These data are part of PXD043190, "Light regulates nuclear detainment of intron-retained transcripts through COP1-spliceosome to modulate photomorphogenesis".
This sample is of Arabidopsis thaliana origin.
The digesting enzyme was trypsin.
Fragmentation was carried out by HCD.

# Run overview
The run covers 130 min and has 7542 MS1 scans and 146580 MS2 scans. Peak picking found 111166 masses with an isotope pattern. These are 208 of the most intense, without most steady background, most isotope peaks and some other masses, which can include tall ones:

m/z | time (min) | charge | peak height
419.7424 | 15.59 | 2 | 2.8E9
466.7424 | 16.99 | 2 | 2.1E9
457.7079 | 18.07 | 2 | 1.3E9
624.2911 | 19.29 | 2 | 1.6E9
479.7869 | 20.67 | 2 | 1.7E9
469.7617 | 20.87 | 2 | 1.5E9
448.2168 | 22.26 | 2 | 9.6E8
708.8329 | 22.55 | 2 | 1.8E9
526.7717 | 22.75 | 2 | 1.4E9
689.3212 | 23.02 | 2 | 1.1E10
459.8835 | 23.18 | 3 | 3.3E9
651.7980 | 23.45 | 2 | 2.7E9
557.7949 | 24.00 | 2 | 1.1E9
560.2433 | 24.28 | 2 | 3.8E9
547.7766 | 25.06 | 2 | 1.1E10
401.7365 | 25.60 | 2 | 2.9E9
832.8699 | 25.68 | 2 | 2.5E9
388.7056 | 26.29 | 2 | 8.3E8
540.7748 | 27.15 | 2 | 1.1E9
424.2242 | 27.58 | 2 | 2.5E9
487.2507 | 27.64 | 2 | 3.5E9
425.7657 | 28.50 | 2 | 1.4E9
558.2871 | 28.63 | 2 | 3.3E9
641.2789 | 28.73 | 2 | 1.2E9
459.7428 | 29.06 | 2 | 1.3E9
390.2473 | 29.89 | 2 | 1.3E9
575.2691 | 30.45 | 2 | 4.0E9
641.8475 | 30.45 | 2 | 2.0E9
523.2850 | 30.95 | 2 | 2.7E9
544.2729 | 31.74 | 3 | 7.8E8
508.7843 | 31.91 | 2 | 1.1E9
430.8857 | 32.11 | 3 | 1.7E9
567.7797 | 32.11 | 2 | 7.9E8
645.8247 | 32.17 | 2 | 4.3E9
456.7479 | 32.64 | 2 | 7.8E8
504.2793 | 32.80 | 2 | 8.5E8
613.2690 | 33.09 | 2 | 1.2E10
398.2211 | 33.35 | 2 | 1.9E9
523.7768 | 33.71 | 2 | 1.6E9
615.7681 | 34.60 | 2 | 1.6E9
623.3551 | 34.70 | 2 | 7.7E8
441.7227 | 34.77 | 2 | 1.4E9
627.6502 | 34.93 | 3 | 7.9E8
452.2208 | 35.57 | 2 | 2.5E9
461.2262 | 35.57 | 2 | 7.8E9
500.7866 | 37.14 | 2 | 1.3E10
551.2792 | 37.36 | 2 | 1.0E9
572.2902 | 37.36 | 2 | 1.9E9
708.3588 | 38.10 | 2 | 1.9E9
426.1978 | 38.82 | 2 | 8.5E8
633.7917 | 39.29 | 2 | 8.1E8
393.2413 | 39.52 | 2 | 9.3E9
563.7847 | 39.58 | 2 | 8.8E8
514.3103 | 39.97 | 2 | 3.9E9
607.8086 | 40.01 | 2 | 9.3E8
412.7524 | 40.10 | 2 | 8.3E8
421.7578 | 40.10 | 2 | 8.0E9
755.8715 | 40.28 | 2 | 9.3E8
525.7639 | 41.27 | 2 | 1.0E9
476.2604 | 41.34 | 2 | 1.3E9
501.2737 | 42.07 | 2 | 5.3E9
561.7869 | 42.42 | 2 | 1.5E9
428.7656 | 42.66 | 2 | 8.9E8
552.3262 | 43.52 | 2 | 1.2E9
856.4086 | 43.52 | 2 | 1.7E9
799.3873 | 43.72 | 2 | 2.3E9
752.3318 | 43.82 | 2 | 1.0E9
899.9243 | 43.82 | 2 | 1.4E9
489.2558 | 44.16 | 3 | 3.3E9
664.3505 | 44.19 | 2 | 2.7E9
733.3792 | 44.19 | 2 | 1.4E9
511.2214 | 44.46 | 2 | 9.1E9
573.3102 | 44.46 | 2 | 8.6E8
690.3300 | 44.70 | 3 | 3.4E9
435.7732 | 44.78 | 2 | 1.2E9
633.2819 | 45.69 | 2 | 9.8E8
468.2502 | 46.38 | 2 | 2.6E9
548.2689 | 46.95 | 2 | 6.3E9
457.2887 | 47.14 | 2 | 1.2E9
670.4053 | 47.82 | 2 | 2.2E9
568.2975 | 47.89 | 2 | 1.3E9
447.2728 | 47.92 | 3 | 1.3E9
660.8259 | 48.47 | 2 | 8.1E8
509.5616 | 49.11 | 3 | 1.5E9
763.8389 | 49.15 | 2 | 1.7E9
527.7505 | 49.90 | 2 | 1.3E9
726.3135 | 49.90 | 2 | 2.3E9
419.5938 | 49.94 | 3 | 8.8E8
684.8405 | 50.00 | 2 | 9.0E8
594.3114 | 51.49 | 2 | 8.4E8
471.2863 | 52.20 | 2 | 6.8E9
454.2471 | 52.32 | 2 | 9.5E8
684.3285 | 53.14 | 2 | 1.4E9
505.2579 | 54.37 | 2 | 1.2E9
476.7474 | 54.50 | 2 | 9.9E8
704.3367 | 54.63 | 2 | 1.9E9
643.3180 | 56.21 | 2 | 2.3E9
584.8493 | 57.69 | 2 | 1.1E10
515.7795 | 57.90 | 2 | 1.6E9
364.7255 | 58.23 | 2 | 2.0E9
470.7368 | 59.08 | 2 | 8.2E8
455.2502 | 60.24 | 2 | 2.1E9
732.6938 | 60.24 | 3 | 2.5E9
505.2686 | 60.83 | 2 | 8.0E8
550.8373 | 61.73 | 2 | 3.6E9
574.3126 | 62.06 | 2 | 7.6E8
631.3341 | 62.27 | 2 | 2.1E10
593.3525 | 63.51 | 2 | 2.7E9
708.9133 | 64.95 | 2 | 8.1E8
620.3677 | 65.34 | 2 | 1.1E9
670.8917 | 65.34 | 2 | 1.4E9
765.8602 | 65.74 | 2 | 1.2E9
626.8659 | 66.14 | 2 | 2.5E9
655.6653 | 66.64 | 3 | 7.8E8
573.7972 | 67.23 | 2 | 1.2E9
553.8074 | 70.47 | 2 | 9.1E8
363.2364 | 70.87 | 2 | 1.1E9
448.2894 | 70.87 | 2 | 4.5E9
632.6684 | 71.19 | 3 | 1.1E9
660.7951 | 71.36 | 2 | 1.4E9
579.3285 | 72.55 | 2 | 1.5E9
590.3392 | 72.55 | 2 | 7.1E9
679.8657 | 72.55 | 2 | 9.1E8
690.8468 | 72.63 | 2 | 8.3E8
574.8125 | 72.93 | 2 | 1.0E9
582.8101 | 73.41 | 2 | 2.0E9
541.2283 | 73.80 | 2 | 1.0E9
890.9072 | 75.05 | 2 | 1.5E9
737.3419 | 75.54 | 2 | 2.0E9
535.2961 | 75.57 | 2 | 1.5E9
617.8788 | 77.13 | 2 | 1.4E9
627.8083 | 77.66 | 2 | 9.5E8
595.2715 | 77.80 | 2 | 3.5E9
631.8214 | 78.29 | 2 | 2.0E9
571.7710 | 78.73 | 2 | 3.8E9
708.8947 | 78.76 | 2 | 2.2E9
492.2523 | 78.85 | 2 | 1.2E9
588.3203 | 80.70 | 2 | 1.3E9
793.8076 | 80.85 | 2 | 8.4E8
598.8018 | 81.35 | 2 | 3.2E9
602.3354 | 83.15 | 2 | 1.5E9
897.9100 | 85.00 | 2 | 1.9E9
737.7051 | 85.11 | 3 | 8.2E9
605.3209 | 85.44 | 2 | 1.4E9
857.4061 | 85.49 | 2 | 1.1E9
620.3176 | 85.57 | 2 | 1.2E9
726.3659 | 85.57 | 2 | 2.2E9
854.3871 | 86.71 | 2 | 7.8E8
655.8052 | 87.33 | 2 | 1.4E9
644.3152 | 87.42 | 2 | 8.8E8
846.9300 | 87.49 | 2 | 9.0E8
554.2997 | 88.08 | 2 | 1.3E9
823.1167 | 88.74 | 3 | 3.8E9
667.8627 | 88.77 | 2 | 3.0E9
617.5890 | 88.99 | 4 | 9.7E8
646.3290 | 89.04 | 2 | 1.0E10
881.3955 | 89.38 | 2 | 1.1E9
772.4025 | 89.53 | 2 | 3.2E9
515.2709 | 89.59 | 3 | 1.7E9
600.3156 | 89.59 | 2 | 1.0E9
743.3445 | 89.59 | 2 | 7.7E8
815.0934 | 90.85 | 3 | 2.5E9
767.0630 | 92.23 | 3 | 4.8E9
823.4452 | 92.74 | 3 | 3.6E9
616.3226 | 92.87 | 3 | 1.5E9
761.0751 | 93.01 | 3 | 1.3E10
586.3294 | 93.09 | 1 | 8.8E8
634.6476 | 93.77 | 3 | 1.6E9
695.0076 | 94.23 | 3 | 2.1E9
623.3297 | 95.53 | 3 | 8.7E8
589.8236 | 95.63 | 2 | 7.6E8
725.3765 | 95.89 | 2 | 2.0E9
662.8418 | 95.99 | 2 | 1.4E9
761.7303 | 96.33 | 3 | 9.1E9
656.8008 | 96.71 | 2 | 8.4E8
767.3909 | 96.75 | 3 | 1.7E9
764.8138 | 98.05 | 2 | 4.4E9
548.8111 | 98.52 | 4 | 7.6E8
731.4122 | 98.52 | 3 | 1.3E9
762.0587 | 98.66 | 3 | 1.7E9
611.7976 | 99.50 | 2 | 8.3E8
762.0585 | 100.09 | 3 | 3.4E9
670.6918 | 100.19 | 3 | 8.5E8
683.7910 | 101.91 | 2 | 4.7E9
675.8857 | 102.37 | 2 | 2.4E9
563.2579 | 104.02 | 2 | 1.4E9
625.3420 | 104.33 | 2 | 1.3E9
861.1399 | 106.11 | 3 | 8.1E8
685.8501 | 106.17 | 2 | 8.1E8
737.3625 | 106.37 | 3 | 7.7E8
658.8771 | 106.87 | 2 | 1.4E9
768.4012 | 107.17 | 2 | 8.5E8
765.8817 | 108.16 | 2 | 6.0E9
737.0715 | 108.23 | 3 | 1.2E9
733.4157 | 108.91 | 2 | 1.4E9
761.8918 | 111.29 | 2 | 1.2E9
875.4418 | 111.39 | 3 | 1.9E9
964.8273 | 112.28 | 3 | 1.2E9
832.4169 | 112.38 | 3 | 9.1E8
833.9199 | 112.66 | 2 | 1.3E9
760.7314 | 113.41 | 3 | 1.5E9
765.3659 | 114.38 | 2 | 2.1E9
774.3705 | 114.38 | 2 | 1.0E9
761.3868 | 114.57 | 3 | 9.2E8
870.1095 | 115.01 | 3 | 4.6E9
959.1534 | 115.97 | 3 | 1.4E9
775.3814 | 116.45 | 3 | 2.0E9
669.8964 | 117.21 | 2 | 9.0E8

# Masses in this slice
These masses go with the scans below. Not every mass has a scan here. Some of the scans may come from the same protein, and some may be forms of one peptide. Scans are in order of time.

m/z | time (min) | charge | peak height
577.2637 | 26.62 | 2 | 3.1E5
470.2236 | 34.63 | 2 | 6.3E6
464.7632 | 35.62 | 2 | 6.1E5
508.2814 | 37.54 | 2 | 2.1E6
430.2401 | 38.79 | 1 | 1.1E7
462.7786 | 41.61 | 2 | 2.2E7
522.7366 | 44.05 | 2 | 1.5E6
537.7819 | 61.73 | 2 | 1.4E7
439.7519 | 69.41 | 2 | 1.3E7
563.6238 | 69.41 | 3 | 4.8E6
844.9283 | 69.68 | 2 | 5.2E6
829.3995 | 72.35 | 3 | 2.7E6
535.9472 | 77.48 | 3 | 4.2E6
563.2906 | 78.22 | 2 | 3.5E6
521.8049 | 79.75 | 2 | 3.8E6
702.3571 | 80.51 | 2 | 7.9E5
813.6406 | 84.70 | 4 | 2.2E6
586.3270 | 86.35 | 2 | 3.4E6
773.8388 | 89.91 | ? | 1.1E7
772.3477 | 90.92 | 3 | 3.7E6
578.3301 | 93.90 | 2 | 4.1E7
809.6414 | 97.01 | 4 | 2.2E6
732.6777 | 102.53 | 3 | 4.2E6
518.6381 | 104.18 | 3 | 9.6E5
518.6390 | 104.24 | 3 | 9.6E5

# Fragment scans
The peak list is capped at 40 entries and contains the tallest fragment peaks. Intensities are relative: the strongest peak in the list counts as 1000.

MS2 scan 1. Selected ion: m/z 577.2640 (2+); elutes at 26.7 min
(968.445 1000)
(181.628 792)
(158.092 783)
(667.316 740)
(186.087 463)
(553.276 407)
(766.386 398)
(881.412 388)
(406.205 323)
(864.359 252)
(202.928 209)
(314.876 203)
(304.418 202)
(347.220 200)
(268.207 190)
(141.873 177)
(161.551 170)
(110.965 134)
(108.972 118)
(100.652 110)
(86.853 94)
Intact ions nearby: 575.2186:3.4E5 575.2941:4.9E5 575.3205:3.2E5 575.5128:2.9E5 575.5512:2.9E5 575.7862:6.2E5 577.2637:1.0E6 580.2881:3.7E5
What each peak is: 406.21 -> y4; 553.28 -> y5; 667.32 -> y6; 766.39 -> y7; 881.41 -> y8; 968.45 -> y9; 186.09 -> b2; 158.09 -> a2
Top hit: NASDVNFSSGR 99%

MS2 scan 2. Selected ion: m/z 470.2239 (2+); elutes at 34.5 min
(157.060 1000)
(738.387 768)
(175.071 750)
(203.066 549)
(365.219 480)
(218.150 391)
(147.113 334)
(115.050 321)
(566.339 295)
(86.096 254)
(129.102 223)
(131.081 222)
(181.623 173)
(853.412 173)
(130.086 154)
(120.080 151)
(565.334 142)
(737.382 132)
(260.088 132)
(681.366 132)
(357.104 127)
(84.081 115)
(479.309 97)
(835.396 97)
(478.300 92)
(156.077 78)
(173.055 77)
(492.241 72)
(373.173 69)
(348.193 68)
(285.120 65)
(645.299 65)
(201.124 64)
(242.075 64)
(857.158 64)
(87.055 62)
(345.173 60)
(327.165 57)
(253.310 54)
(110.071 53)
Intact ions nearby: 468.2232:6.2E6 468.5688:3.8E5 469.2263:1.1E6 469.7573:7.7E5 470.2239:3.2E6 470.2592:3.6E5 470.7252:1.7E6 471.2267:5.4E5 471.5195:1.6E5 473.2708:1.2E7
What each peak is: 147.11 -> y1; 218.15 -> y2; 365.22 -> y3; 478.30 -> y4; 565.33 -> y5; 737.38 -> y7; 203.07 -> b2; 260.09 -> b3; 129.10 -> y1-H2O; 130.09 -> y1-NH3; 201.12 -> y2-NH3; 348.19 -> y3-NH3; 242.08 -> b3-H2O; 357.10 -> b4-H2O; 175.07 -> a2; 173.06 -> int DG; 373.17 -> int GDSI; 84.08 -> K-NH3 immonium; 86.10 -> L/I immonium; 120.08 -> F immonium
Top hit: SDGDSIFAK 99%

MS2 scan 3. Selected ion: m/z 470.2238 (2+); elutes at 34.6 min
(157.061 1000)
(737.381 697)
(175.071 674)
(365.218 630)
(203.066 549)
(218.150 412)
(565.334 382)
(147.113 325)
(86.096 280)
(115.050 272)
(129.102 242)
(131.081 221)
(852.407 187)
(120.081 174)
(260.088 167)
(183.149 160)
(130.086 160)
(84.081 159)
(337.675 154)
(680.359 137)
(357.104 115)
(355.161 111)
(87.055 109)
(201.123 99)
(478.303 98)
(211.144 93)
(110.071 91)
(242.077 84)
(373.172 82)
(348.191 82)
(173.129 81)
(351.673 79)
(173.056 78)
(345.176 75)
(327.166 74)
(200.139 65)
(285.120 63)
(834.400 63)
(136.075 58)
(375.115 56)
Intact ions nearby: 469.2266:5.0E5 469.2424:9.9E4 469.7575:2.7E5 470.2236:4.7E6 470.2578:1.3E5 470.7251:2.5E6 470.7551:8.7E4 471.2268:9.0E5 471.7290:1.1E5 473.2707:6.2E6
Same precursor as scan 2 and at about the same time. Shared peaks include scan 2's b2, b3, y1, y2, y3, y4, y5 and y7.
What each peak is: 147.11 -> y1; 218.15 -> y2; 365.22 -> y3; 478.30 -> y4; 565.33 -> y5; 680.36 -> y6; 737.38 -> y7; 852.41 -> y8; 203.07 -> b2; 260.09 -> b3; 375.12 -> b4; 129.10 -> y1-H2O; 130.09 -> y1-NH3; 200.14 -> y2-H2O; 201.12 -> y2-NH3; 348.19 -> y3-NH3; 834.40 -> y8-H2O; 242.08 -> b3-H2O; 357.10 -> b4-H2O; 175.07 -> a2; 173.06 -> int DG; 373.17 -> int GDSI; 84.08 -> K-NH3 immonium; 86.10 -> L/I immonium; 120.08 -> F immonium
Top hit: SDGDSIFAK 99%

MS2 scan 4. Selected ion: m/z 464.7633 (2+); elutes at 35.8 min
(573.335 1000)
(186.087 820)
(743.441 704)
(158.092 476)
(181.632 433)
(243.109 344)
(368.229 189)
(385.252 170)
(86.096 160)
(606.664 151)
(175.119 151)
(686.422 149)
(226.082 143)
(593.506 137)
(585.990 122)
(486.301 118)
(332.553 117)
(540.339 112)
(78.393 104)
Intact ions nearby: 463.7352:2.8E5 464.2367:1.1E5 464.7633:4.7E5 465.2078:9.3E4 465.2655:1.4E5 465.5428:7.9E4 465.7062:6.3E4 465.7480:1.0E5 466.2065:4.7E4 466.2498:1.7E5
What each peak is: 175.12 -> y1; 385.25 -> y3; 486.30 -> y4; 573.34 -> y5; 686.42 -> y6; 743.44 -> y7; 186.09 -> b2; 243.11 -> b3; 368.23 -> y3-NH3; 226.08 -> b3-NH3; 158.09 -> a2; 86.10 -> L/I immonium
Top hit: NAGISTPLR 99%

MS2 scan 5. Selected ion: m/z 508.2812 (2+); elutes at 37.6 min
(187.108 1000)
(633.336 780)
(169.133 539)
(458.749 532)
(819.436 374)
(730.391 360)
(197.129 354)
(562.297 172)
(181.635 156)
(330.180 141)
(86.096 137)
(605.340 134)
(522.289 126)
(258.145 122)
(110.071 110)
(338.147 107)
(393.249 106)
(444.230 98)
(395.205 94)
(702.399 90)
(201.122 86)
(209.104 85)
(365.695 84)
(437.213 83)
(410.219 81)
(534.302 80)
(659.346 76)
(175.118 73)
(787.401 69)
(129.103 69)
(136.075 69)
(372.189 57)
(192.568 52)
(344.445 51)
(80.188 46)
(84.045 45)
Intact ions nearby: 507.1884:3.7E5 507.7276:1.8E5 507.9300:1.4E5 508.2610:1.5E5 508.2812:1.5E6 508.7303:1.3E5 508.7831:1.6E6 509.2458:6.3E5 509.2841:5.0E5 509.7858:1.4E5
What each peak is: 187.11 -> y2; 258.15 -> y3; 395.21 -> y4; 819.44 -> y8; 410.22 -> y8^2; 458.75 -> y9^2; 197.13 -> b2; 393.25 -> b4; 169.13 -> a2; 209.10 -> int HA; 338.15 -> int EHA; 437.21 -> int VEHA; 522.29 -> int PPVVE; 562.30 -> int PVVEH; 633.34 -> int PVVEHA; 84.05 -> E-H2O immonium; 110.07 -> H immonium
Top hit: VPPVVEHAPA 99%

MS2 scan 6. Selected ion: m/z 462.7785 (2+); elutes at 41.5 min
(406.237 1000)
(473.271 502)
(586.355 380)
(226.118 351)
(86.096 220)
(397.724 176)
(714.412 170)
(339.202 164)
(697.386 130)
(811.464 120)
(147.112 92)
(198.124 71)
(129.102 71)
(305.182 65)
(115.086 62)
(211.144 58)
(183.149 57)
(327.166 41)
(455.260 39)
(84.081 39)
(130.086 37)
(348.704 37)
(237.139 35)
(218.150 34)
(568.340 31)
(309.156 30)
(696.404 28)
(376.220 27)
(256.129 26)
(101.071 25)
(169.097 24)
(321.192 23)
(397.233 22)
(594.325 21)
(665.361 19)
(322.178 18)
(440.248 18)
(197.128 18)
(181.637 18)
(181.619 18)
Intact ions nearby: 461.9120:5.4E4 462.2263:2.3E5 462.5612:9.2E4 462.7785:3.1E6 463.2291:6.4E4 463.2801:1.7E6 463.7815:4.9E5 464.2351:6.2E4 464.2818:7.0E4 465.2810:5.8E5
What each peak is: 147.11 -> y1; 218.15 -> y2; 305.18 -> y3; 376.22 -> y4; 473.27 -> y5; 237.14 -> y5^2; 586.36 -> y6; 714.41 -> y7; 811.46 -> y8; 406.24 -> y8^2; 211.14 -> b2; 339.20 -> b3; 129.10 -> y1-H2O; 130.09 -> y1-NH3; 455.26 -> y5-H2O; 568.34 -> y6-H2O; 696.40 -> y7-H2O; 697.39 -> y7-NH3; 348.70 -> y7-H2O^2; 397.23 -> y8-H2O^2; 397.72 -> y8-NH3^2; 321.19 -> b3-H2O; 322.18 -> b3-NH3; 183.15 -> a2; 169.10 -> int PA; 198.12 -> int PQ-CO; 226.12 -> int PQ; 256.13 -> int PAS; 327.17 -> int PASA; 594.33 -> int PQLPAS; 84.08 -> K-NH3 immonium; 86.10 -> L/I immonium; 101.07 -> Q immonium
Top hit: IPQLPASAK 99%

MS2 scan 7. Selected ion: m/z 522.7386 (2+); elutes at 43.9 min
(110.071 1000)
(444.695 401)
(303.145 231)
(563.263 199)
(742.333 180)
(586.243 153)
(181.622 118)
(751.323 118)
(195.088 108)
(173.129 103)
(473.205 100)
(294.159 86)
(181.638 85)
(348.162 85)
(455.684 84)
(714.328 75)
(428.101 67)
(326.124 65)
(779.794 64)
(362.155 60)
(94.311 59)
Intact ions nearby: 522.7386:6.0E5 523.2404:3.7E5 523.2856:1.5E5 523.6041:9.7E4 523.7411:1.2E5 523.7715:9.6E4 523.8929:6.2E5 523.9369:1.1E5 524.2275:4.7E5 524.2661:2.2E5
What each peak is: 303.15 -> y2; 563.26 -> y4; 751.32 -> y6; 444.70 -> y7^2; 473.21 -> y8^2; 294.16 -> b3; 742.33 -> b7; 195.09 -> int GH; 110.07 -> H immonium
Top hit: VGHGMPYHF 99%

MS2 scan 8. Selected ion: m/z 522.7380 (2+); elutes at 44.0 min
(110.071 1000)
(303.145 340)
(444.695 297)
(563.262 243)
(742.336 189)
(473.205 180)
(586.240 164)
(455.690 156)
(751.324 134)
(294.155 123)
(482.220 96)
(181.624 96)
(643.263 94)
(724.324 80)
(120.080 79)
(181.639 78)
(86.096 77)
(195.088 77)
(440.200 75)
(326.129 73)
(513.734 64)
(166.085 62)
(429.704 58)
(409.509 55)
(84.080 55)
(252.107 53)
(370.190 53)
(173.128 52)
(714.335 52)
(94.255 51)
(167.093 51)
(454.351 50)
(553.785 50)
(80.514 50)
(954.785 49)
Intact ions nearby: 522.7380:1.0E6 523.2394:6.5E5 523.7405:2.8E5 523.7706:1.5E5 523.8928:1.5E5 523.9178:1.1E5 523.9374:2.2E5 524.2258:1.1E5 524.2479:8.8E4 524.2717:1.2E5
Same precursor as scan 7 and at about the same time. Recurring here: that scan's b3, b7, y2, y4, y6, y7^2 and y8^2.
What each peak is: 166.09 -> y1; 303.15 -> y2; 563.26 -> y4; 751.32 -> y6; 444.70 -> y7^2; 473.21 -> y8^2; 294.16 -> b3; 482.22 -> b5; 742.34 -> b7; 440.20 -> b8^2; 724.32 -> b7-H2O; 714.34 -> a7; 513.73 -> p-H2O^2; 167.09 -> int GH-CO; 195.09 -> int GH; 326.13 -> int HGM; 110.07 -> H immonium; 120.08 -> F immonium
Top hit: VGHGMPYHF 99%

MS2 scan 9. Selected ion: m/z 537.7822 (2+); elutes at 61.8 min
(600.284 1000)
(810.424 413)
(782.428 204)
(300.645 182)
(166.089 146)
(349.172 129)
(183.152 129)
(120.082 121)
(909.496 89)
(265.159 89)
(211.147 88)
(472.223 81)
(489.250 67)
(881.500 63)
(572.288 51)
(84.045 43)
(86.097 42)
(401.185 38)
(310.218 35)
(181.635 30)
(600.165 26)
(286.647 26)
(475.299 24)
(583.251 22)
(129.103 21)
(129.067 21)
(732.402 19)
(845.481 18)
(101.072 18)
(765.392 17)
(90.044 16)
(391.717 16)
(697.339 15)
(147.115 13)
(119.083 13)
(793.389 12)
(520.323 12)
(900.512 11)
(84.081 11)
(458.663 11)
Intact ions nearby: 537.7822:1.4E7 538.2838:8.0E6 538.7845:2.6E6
What each peak is: 166.09 -> y1; 265.16 -> y2; 475.30 -> y4; 401.19 -> b3; 472.22 -> b4; 600.28 -> b5; 300.65 -> b5^2; 697.34 -> b6; 349.17 -> b6^2; 810.42 -> b7; 909.50 -> b8; 583.25 -> b5-NH3; 572.29 -> a5; 782.43 -> a7; 881.50 -> a8; 183.15 -> int PL-CO; 211.15 -> int PL; 310.22 -> int PLV; 84.05 -> E-H2O immonium; 86.10 -> L/I immonium; 101.07 -> Q immonium; 120.08 -> F immonium
Top hit: REDAQPLVF 99%

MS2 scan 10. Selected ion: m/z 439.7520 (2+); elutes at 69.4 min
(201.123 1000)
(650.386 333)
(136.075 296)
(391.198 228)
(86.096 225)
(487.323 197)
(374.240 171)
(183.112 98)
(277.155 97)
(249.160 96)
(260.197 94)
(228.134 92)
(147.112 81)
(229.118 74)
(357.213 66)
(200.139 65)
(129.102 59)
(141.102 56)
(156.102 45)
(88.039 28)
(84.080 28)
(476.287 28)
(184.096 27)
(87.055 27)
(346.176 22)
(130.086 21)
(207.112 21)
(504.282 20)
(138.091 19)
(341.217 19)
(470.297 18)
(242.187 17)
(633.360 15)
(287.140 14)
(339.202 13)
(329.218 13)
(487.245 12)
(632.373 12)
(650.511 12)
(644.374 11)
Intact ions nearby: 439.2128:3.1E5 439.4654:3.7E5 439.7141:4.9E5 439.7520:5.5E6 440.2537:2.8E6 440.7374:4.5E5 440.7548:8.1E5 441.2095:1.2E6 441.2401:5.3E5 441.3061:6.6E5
What each peak is: 147.11 -> y1; 260.20 -> y2; 374.24 -> y3; 487.32 -> y4; 650.39 -> y5; 229.12 -> b2; 129.10 -> y1-H2O; 130.09 -> y1-NH3; 242.19 -> y2-H2O; 357.21 -> y3-NH3; 470.30 -> y4-NH3; 633.36 -> y5-NH3; 88.04 -> a1; 201.12 -> a2; 200.14 -> int LN-CO; 228.13 -> int LN; 249.16 -> int LY-CO; 277.16 -> int LY; 341.22 -> int LNL; 391.20 -> int YLN; 504.28 -> int LYLN; 84.08 -> K-NH3 immonium; 86.10 -> L/I immonium; 87.06 -> N immonium; 136.08 -> Y immonium
Top hit: DLYLNLK 90%

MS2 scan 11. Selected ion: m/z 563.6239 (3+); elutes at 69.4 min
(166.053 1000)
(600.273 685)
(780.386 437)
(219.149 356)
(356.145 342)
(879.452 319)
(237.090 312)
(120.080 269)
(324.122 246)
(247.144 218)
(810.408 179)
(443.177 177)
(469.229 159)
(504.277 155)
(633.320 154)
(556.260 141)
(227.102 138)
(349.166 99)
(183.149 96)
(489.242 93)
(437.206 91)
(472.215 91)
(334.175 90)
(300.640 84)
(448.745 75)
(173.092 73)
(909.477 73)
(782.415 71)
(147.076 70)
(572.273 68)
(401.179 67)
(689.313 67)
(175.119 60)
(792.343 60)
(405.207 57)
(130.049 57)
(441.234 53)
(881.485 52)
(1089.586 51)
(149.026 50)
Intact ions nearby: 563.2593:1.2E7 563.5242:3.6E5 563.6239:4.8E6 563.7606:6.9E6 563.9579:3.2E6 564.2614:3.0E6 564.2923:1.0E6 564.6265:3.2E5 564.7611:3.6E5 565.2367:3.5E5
Relative to scan 9, this peptide measures about 614.30 Da heavier. Recurring here: that scan's b3, b4, b5, b5^2, b6^2, b7 and b8. Moved by the same mass: scan 9's y1 to 780.39 (y6 here), y2 to 879.45 (y7 here), y4 to 1089.59 (y9 here).
What each peak is: 175.12 -> y1; 405.21 -> y3; 504.28 -> y4; 633.32 -> y5; 780.39 -> y6; 879.45 -> y7; 1089.59 -> y9; 401.18 -> b3; 472.22 -> b4; 600.27 -> b5; 300.64 -> b5^2; 349.17 -> b6^2; 810.41 -> b7; 909.48 -> b8; 782.42 -> a7; 881.49 -> a8; 219.15 -> int VF-CO; 247.14 -> int VF; 120.08 -> F immonium
Top hit: REDAQPLVFEVTER 99%

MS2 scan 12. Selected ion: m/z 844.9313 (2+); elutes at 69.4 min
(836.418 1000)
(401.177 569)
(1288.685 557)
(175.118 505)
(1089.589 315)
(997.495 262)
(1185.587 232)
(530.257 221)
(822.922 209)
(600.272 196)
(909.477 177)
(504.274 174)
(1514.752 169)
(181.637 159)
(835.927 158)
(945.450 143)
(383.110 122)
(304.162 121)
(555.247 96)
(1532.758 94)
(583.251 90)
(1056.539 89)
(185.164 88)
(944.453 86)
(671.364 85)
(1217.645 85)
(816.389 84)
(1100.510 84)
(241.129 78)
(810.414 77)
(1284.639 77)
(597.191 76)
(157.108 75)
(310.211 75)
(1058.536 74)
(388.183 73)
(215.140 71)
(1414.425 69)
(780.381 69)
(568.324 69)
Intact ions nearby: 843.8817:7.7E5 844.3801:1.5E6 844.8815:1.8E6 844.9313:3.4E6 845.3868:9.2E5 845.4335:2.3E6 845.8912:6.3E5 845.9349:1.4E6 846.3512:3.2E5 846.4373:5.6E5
The same neutral mass as scan 11, at another charge and at about the same time. Recurring here: that scan's b3, b5, b7, b8, y1, y4, y6 and y9.
What each peak is: 175.12 -> y1; 304.16 -> y2; 504.27 -> y4; 780.38 -> y6; 1089.59 -> y9; 1217.65 -> y10; 1288.69 -> y11; 1532.76 -> y13; 401.18 -> b3; 600.27 -> b5; 810.41 -> b7; 909.48 -> b8; 1056.54 -> b9; 1185.59 -> b10; 1284.64 -> b11; 1514.75 -> b13; 157.11 -> y1-H2O; 388.18 -> y3-NH3; 583.25 -> b5-NH3; 835.93 -> p-H2O^2; 836.42 -> p-NH3^2; 310.21 -> int PLV
Top hit: REDAQPLVFEVTER 99%

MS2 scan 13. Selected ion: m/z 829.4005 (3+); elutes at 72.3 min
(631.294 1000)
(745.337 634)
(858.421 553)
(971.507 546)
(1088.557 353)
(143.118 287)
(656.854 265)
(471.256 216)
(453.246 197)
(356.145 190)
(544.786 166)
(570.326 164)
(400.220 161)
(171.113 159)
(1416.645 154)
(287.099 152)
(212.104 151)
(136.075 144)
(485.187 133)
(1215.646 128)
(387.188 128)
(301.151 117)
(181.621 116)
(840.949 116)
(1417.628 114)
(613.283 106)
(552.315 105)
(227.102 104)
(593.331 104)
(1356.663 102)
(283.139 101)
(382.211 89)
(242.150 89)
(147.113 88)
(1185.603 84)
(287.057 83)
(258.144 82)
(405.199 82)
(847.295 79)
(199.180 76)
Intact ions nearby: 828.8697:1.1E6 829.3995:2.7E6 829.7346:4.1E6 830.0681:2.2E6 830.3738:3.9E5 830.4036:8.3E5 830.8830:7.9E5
What each peak is: 147.11 -> y1; 405.20 -> y3; 631.29 -> y5; 745.34 -> y6; 858.42 -> y7; 971.51 -> y8; 1185.60 -> y10; 1356.66 -> y13; 171.11 -> b2; 242.15 -> b3; 400.22 -> b5; 471.26 -> b6; 570.33 -> b7; 258.14 -> y2-H2O; 387.19 -> y3-H2O; 613.28 -> y5-H2O; 382.21 -> b5-H2O; 453.25 -> b6-H2O; 552.32 -> b7-H2O; 143.12 -> a2; 212.10 -> int NP; 227.10 -> int PE; 287.10 -> int GGGD; 301.15 -> int AGTA; 356.15 -> int PEE; 485.19 -> int PEEE
Top hit: AVAGTAVSDQTEGGGDVLLNPEEEK 99%

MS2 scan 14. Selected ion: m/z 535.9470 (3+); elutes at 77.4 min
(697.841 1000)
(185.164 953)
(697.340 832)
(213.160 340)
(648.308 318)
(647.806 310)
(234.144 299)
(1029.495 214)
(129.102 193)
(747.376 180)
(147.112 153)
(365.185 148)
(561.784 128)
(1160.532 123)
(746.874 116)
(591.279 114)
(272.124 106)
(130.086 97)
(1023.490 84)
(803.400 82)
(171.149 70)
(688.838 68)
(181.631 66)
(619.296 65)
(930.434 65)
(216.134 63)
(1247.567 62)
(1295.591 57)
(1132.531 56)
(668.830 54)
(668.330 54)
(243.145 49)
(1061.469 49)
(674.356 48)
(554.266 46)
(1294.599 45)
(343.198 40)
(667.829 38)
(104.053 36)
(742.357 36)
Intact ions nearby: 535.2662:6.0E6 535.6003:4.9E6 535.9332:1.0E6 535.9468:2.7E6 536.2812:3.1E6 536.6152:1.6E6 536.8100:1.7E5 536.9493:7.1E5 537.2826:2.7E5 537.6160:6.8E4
What each peak is: 147.11 -> y1; 234.14 -> y2; 365.19 -> y3; 591.28 -> y5; 1023.49 -> y8; 561.78 -> y9^2; 619.30 -> y10^2; 1294.60 -> y11; 647.81 -> y11^2; 697.34 -> y12^2; 746.87 -> y13^2; 213.16 -> b2; 129.10 -> y1-H2O; 130.09 -> y1-NH3; 216.13 -> y2-H2O; 185.16 -> a2; 272.12 -> int VGD; 104.05 -> M immonium; 648.31 -> y11^2 13C; 697.84 -> y12^2 13C; 747.38 -> y13^2 13C; 1295.59 -> y11 13C
Top hit: LVVGDVFREPEMSK 99%

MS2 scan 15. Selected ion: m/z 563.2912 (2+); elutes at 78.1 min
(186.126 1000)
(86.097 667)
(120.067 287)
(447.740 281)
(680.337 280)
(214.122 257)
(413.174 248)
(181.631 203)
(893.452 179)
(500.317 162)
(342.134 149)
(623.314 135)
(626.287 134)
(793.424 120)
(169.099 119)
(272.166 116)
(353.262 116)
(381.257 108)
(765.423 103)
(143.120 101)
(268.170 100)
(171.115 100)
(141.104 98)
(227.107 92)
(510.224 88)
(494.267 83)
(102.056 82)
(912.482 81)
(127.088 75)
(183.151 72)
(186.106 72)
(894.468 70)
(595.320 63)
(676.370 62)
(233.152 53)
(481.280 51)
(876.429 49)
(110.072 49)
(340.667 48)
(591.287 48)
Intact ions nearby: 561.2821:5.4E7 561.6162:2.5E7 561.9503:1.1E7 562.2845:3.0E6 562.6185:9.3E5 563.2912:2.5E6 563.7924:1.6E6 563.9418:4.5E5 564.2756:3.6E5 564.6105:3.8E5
What each peak is: 120.07 -> y1; 233.15 -> y2; 500.32 -> y5; 912.48 -> y9; 214.12 -> b2; 626.29 -> b6; 893.45 -> b9; 102.06 -> y1-H2O; 272.17 -> y3-H2O; 894.47 -> y9-H2O; 876.43 -> b9-NH3; 186.13 -> a2; 141.10 -> int AP-CO; 143.12 -> int LG-CO; 169.10 -> int AP; 171.12 -> int LG; 227.11 -> int PE; 268.17 -> int PLG; 342.13 -> int PED; 381.26 -> int PLGL; 413.17 -> int PEDA; 510.22 -> int PEDAP; 623.31 -> int PEDAPL; 86.10 -> L/I immonium
Top hit: NVPEDAPLGLT 70% or another sequence or form 30%

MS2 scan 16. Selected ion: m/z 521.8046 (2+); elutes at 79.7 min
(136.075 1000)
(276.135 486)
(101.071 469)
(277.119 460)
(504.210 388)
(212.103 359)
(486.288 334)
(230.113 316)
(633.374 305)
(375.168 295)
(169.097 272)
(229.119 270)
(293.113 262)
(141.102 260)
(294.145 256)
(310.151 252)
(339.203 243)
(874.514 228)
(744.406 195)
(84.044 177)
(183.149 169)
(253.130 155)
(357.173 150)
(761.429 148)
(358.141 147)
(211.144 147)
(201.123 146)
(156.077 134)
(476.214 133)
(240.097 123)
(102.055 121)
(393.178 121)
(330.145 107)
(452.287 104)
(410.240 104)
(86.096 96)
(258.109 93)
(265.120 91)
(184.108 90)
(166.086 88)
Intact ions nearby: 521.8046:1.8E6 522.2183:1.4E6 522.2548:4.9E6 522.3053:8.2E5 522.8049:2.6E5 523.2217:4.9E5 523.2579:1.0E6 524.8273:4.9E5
What each peak is: 156.08 -> y1; 253.13 -> y2; 310.15 -> y3; 633.37 -> y6; 761.43 -> y7; 874.51 -> y8; 486.29 -> y9^2; 169.10 -> b2; 410.24 -> b4; 744.41 -> y7-NH3; 141.10 -> a2; 339.20 -> int PLQ; 452.29 -> int PLQL; 84.04 -> Q-NH3 immonium; 86.10 -> L/I immonium; 101.07 -> Q immonium
Top hit: APLQLPIGPH 99%

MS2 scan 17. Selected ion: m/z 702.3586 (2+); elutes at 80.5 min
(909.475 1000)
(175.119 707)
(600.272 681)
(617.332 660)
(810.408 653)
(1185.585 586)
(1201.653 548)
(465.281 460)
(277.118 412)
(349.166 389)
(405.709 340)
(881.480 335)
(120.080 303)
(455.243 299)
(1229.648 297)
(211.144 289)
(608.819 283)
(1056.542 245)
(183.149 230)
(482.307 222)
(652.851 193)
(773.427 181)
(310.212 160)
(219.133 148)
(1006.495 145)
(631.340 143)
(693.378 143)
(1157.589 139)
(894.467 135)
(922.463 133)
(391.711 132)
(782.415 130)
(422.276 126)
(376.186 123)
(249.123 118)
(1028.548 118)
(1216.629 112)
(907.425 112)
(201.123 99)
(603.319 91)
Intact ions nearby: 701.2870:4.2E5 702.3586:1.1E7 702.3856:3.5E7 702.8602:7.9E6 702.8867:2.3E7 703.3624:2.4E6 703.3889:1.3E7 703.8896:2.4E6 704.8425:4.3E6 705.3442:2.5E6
Compared with scan 12, the neutral mass is about 285.15 Da lighter. Recurring here: scan 12's b5, b7, b8, b9 and b10. Moved by the same mass: that scan's y4 to 219.13 (y2 here).
What each peak is: 219.13 -> y2; 600.27 -> b5; 349.17 -> b6^2; 810.41 -> b7; 405.71 -> b7^2; 909.48 -> b8; 455.24 -> b8^2; 1056.54 -> b9; 1185.59 -> b10; 201.12 -> y2-H2O; 782.42 -> a7; 881.48 -> a8; 1028.55 -> a9; 1157.59 -> a10; 183.15 -> int PL-CO; 211.14 -> int PL; 249.12 -> int FE-CO; 277.12 -> int FE; 310.21 -> int PLV; 376.19 -> int VFE; 120.08 -> F immonium
Top hit: REDAQPLVFEVT 99%

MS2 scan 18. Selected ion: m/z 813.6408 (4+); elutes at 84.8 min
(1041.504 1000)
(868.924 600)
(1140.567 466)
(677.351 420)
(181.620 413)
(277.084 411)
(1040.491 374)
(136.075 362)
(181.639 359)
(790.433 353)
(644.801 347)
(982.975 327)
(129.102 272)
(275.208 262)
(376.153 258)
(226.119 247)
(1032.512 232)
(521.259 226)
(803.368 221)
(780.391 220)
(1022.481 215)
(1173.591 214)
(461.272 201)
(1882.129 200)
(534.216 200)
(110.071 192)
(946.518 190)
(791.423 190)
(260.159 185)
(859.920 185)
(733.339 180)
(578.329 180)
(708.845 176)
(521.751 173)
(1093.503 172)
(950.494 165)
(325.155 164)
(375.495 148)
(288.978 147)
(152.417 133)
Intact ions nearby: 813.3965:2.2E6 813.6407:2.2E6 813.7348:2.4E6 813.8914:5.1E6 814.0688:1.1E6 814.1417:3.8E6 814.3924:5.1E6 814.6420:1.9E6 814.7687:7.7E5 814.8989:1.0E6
What each peak is: 275.21 -> y2; 461.27 -> y4; 677.35 -> y6; 790.43 -> y7; 946.52 -> y9; 733.34 -> y14^2; 868.92 -> y17^2; 982.98 -> y19^2; 578.33 -> b5; 1041.50 -> b9; 521.26 -> b9^2; 1140.57 -> b10; 129.10 -> y1-H2O; 803.37 -> y16-H2O^2; 859.92 -> y17-H2O^2; 277.08 -> int M(+15.99)E; 376.15 -> int VM(+15.99)E; 110.07 -> H immonium; 136.08 -> Y immonium
Top hit: VLVHEYEGNVM(+15.99)EVIGTGEEGM(+15.99)GVISEADKK 90%

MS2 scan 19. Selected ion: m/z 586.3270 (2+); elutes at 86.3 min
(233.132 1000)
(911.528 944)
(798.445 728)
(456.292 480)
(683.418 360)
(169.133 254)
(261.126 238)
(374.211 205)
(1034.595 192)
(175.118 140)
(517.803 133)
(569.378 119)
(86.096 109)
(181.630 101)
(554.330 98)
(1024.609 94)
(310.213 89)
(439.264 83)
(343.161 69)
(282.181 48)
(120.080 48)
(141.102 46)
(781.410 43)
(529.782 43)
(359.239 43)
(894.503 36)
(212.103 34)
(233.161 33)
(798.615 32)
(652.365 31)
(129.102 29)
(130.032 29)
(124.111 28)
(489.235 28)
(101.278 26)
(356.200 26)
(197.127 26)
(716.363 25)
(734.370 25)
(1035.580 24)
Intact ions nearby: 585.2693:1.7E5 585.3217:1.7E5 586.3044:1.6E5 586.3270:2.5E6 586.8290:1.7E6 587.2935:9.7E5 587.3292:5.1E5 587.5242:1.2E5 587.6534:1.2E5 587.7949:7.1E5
What each peak is: 175.12 -> y1; 359.24 -> y3; 456.29 -> y4; 569.38 -> y5; 683.42 -> y6; 798.45 -> y7; 911.53 -> y8; 1024.61 -> y9; 261.13 -> b2; 374.21 -> b3; 489.24 -> b4; 716.36 -> b6; 439.26 -> y4-NH3; 894.50 -> y8-NH3; 197.13 -> b2-CH4SO; 310.21 -> b3-CH4SO; 356.20 -> b3-H2O; 652.37 -> b6-CH4SO; 233.13 -> a2; 554.33 -> p-CH4SO^2; 282.18 -> int LPA; 343.16 -> int LDN; 86.10 -> L/I immonium
Top hit: M(+15.99)ILDNLPALR 99%

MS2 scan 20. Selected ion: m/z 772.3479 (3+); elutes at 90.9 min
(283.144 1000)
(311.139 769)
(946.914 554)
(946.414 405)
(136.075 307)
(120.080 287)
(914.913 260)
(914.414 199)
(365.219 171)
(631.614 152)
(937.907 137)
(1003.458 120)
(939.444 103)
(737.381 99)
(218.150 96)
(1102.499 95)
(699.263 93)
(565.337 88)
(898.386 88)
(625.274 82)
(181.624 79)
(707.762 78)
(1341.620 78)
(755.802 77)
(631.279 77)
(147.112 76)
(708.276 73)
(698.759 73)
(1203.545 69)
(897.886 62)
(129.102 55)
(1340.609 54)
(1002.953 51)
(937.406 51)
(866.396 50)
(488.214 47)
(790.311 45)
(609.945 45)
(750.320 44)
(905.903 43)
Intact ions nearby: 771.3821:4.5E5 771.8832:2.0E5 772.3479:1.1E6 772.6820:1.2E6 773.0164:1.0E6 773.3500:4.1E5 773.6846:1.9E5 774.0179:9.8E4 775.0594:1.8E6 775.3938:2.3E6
Compared with scan 2, the neutral mass is about 1375.59 Da heavier. Shared peaks include that scan's y1, y2, y3, y5 and y7.
What each peak is: 147.11 -> y1; 218.15 -> y2; 365.22 -> y3; 565.34 -> y5; 737.38 -> y7; 939.44 -> y9; 1102.50 -> y10; 1203.55 -> y11; 1340.61 -> y12; 897.89 -> y16^2; 946.41 -> y17^2; 631.28 -> y17^3; 1002.95 -> y18^2; 311.14 -> b2; 129.10 -> y1-H2O; 914.41 -> y17-CH4SO^2; 937.41 -> y17-H2O^2; 937.91 -> y17-NH3^2; 283.14 -> a2; 120.08 -> F immonium; 136.08 -> Y immonium; 631.61 -> y17^3 13C; 898.39 -> y16^2 13C; 914.91 -> y17-CH4SO^2 13C; 946.91 -> y17^2 13C; 1003.46 -> y18^2 13C; 1341.62 -> y12 13C
Top hit: FYLPGSYM(+15.99)HTYSDGDSIFAK 99%

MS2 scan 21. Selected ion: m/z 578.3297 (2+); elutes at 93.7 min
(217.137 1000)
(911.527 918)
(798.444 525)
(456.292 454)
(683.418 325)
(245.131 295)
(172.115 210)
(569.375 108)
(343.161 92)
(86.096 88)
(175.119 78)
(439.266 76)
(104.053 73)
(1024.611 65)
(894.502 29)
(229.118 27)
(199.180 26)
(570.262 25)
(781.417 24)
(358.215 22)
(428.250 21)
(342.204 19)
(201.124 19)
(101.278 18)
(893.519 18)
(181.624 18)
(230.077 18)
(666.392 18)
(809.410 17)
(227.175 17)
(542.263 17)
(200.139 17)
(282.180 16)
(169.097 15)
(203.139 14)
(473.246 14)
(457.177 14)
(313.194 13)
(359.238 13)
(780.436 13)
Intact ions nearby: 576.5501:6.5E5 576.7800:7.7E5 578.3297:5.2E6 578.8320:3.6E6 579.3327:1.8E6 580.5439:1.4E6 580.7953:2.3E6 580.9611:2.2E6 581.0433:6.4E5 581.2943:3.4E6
Compared with scan 19, the neutral mass is about 15.99 Da lighter. Shared peaks include scan 19's y1, y3, y4, y5, y6, y7, y8 and y9. Shifted by that mass: that scan's b2 to 245.13, b3 to 358.22, b4 to 473.25.
What each peak is: 175.12 -> y1; 359.24 -> y3; 456.29 -> y4; 569.38 -> y5; 683.42 -> y6; 798.44 -> y7; 911.53 -> y8; 1024.61 -> y9; 245.13 -> b2; 358.22 -> b3; 473.25 -> b4; 439.27 -> y4-NH3; 666.39 -> y6-NH3; 780.44 -> y7-H2O; 781.42 -> y7-NH3; 893.52 -> y8-H2O; 894.50 -> y8-NH3; 570.26 -> b5-NH3; 217.14 -> a2; 169.10 -> int PA; 199.18 -> int IL-CO; 201.12 -> int LD-CO; 227.18 -> int IL; 229.12 -> int LD; 230.08 -> int DN; 282.18 -> int LPA; 343.16 -> int LDN; 86.10 -> L/I immonium; 104.05 -> M immonium
Top hit: MILDNLPALR 99%

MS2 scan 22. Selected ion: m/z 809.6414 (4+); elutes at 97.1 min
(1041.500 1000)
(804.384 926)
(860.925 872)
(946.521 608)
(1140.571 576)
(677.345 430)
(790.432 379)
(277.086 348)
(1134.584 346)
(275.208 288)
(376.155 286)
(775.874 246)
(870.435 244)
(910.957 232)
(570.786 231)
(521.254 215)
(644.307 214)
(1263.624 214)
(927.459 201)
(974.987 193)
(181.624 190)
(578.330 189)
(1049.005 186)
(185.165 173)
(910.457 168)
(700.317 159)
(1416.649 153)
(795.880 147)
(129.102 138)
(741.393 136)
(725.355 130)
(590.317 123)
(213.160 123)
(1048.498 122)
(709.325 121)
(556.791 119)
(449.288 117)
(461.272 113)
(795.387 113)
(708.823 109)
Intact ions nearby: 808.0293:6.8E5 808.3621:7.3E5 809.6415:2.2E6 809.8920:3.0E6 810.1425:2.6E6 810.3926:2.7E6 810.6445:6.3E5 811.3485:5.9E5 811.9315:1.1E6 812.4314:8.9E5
Against scan 18, the neutral mass is about 16.00 Da lighter. Recurring here: scan 18's b9, b9^2, b10, y2, y4, y6, y7 and y9. Moved by the same mass, divided by the ion's charge: that scan's y14^2 to 725.36, y17^2 to 860.93, y19^2 to 974.99.
What each peak is: 275.21 -> y2; 461.27 -> y4; 590.32 -> y5; 677.35 -> y6; 790.43 -> y7; 946.52 -> y9; 1134.58 -> y11; 1263.62 -> y12; 725.36 -> y14^2; 775.87 -> y15^2; 804.38 -> y16^2; 860.93 -> y17^2; 910.46 -> y18^2; 974.99 -> y19^2; 1048.50 -> y20^2; 213.16 -> b2; 449.29 -> b4; 578.33 -> b5; 741.39 -> b6; 870.44 -> b7; 927.46 -> b8; 1041.50 -> b9; 521.25 -> b9^2; 1140.57 -> b10; 570.79 -> b10^2; 644.31 -> b11^2; 1416.65 -> b12; 708.82 -> b12^2; 129.10 -> y1-H2O; 700.32 -> b12-NH3^2; 185.17 -> a2; 277.09 -> int M(+15.99)E; 376.16 -> int VM(+15.99)E; 709.33 -> b12^2 13C; 910.96 -> y18^2 13C; 1049.01 -> y20^2 13C
Top hit: VLVHEYEGNVM(+15.99)EVIGTGEEGMGVISEADKK 99%

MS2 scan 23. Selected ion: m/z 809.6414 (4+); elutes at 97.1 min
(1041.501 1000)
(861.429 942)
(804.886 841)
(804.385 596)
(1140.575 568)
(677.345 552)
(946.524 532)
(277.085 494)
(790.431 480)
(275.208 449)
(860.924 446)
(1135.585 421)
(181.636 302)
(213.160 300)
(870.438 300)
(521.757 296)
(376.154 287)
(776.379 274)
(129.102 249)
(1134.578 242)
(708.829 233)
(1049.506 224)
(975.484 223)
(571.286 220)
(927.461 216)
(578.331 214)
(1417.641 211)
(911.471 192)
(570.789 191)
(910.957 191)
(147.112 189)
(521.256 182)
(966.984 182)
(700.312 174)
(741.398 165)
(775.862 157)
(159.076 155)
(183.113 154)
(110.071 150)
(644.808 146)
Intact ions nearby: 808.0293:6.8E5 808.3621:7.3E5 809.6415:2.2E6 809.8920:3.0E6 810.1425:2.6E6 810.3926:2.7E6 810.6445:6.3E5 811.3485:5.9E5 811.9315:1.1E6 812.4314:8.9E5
The same precursor as scan 22 and at about the same time. The peaks in common include scan 22's y2, y6, y7, y9, y11, y15^2, y16^2 and y17^2.
What each peak is: 147.11 -> y1; 275.21 -> y2; 677.35 -> y6; 790.43 -> y7; 946.52 -> y9; 1134.58 -> y11; 775.86 -> y15^2; 804.39 -> y16^2; 860.92 -> y17^2; 213.16 -> b2; 578.33 -> b5; 741.40 -> b6; 870.44 -> b7; 927.46 -> b8; 1041.50 -> b9; 521.26 -> b9^2; 1140.58 -> b10; 570.79 -> b10^2; 708.83 -> b12^2; 129.10 -> y1-H2O; 700.31 -> b12-NH3^2; 159.08 -> int GT; 277.09 -> int M(+15.99)E; 376.15 -> int VM(+15.99)E; 110.07 -> H immonium; 571.29 -> b10^2 13C; 804.89 -> y16^2 13C
Top hit: VLVHEYEGNVM(+15.99)EVIGTGEEGMGVISEADKK 99%

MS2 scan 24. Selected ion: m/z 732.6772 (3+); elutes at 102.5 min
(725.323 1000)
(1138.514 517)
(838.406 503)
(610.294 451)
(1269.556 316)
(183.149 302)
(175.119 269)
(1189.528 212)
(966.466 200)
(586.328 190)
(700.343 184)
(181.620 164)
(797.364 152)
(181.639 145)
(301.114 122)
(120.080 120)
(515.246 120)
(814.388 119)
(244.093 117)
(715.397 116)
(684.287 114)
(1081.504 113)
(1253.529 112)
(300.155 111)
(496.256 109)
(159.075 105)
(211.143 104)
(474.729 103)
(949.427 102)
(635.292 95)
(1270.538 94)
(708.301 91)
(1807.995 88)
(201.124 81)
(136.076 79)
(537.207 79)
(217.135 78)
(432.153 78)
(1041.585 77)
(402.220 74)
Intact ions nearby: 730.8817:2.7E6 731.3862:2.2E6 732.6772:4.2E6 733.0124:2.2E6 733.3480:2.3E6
What each peak is: 175.12 -> y1; 496.26 -> y4; 610.29 -> y5; 725.32 -> y6; 838.41 -> y7; 966.47 -> y8; 1138.51 -> y10; 1269.56 -> y11; 159.08 -> b2; 515.25 -> b5; 814.39 -> b8; 708.30 -> y6-NH3; 474.73 -> y8-H2O^2; 684.29 -> b7-NH3; 797.36 -> b8-NH3; 244.09 -> int EN; 300.16 -> int LGE; 301.11 -> int GDQ; 432.15 -> int MGDQ; 136.08 -> Y immonium
Top hit: SAENLGELLMGDQIDNSAYR 99%

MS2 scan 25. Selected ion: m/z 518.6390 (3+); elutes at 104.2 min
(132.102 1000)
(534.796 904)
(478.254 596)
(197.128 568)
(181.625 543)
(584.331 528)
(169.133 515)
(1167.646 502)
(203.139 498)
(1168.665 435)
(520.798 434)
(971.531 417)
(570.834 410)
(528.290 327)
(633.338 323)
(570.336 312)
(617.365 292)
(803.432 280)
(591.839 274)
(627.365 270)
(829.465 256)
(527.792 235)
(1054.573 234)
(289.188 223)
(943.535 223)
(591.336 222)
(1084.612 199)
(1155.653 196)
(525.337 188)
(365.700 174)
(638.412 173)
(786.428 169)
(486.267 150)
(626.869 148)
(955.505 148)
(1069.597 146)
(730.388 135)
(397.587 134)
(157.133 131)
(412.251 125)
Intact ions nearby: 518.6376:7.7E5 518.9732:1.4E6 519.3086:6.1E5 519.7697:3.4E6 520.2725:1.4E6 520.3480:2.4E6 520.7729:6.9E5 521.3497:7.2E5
What each peak is: 132.10 -> y1; 203.14 -> y2; 197.13 -> b2; 829.47 -> b8; 1054.57 -> b11; 527.79 -> b11^2; 1167.65 -> b12; 584.33 -> b12^2; 169.13 -> a2; 633.34 -> int PVVEHA
Top hit: VPPVVEHAPAGLIAAL 90%

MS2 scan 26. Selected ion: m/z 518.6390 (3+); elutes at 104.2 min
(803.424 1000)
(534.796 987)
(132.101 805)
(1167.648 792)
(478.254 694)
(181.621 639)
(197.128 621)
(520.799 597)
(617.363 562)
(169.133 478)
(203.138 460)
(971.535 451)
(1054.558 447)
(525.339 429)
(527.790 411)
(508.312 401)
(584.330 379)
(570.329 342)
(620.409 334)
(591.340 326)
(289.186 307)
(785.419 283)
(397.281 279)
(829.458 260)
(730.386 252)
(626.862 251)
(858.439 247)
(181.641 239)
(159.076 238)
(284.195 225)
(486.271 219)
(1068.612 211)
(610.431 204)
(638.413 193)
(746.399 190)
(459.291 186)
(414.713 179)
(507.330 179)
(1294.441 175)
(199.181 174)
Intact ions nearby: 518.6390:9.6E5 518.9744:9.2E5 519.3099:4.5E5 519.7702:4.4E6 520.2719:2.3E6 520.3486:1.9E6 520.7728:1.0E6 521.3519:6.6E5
Same precursor as scan 25 and at about the same time. The peaks in common include scan 25's b2, b8, b11, b11^2, b12, b12^2, y1 and y2.
What each peak is: 132.10 -> y1; 203.14 -> y2; 197.13 -> b2; 829.46 -> b8; 1054.56 -> b11; 527.79 -> b11^2; 1167.65 -> b12; 584.33 -> b12^2; 169.13 -> a2; 284.20 -> int GLI
Top hit: VPPVVEHAPAGLIAAL 90%

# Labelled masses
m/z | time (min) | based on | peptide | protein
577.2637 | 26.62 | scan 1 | NASDVNFSSGR | hypothetical protein (A0A7G2E2S3)
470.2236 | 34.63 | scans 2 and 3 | SDGDSIFAK | TMN12
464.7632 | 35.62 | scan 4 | NAGISTPLR | hypothetical protein (A0A7G2E2S3)
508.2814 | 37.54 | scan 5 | VPPVVEHAPA | TIC55
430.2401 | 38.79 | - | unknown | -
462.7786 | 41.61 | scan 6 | IPQLPASAK | TIC55
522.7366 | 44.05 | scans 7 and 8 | VGHGMPYHF | TIC55
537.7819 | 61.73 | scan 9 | REDAQPLVF | TIC55
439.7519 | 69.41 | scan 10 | DLYLNLK | TIC55
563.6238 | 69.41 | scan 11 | REDAQPLVFEVTER | TIC55
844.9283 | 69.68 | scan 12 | REDAQPLVFEVTER | TIC55
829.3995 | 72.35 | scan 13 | AVAGTAVSDQTEGGGDVLLNPEEEK | TIC55
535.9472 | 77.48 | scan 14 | LVVGDVFREPEMSK | TMN12
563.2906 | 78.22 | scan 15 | NVPEDAPLGLT (uncertain) | TIC55, if the peptide is right
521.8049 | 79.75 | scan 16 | APLQLPIGPH | hypothetical protein (A0A7G2E2S3)
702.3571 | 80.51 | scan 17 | REDAQPLVFEVT | TIC55
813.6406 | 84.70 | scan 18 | VLVHEYEGNVM(+15.99)EVIGTGEEGM(+15.99)GVISEADKK | TMN12
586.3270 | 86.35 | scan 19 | M(+15.99)ILDNLPALR | TMN12
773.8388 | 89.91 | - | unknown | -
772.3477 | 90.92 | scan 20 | FYLPGSYM(+15.99)HTYSDGDSIFAK | TMN12
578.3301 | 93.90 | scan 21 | MILDNLPALR | TMN12
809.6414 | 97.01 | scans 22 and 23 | VLVHEYEGNVM(+15.99)EVIGTGEEGMGVISEADKK | TMN12
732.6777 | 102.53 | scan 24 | SAENLGELLMGDQIDNSAYR | TMN12
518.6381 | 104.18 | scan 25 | VPPVVEHAPAGLIAAL | TIC55
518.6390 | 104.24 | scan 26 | VPPVVEHAPAGLIAAL | TIC55

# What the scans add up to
- Scans 1, 4 and 16: 3 peptides of hypothetical protein (AT9943_LOCUS3462, A0A7G2E2S3). These scans cover residues 125-133, 334-343 and 355-365 of its 655 residues.
- Scans 2, 3, 14, 18, 19, 20, 21, 22, 23 and 24: 6 peptides of Transmembrane 9 superfamily member 12 (TMN12, F4JRE0). These scans cover residues 21-40, 70-89, 126-135, 171-200 and 338-351 of its 652 residues.
- Scans 5, 6, 7, 8, 9, 10, 11, 12, 13, 17, 25 and 26: 9 peptides of Protein TIC 55, chloroplastic (TIC55, Q9SK50). These scans cover residues 51-75, 164-172, 256-269, 383-389, 405-413 and 423-438 of its 539 residues. Scan 15 may belong here too.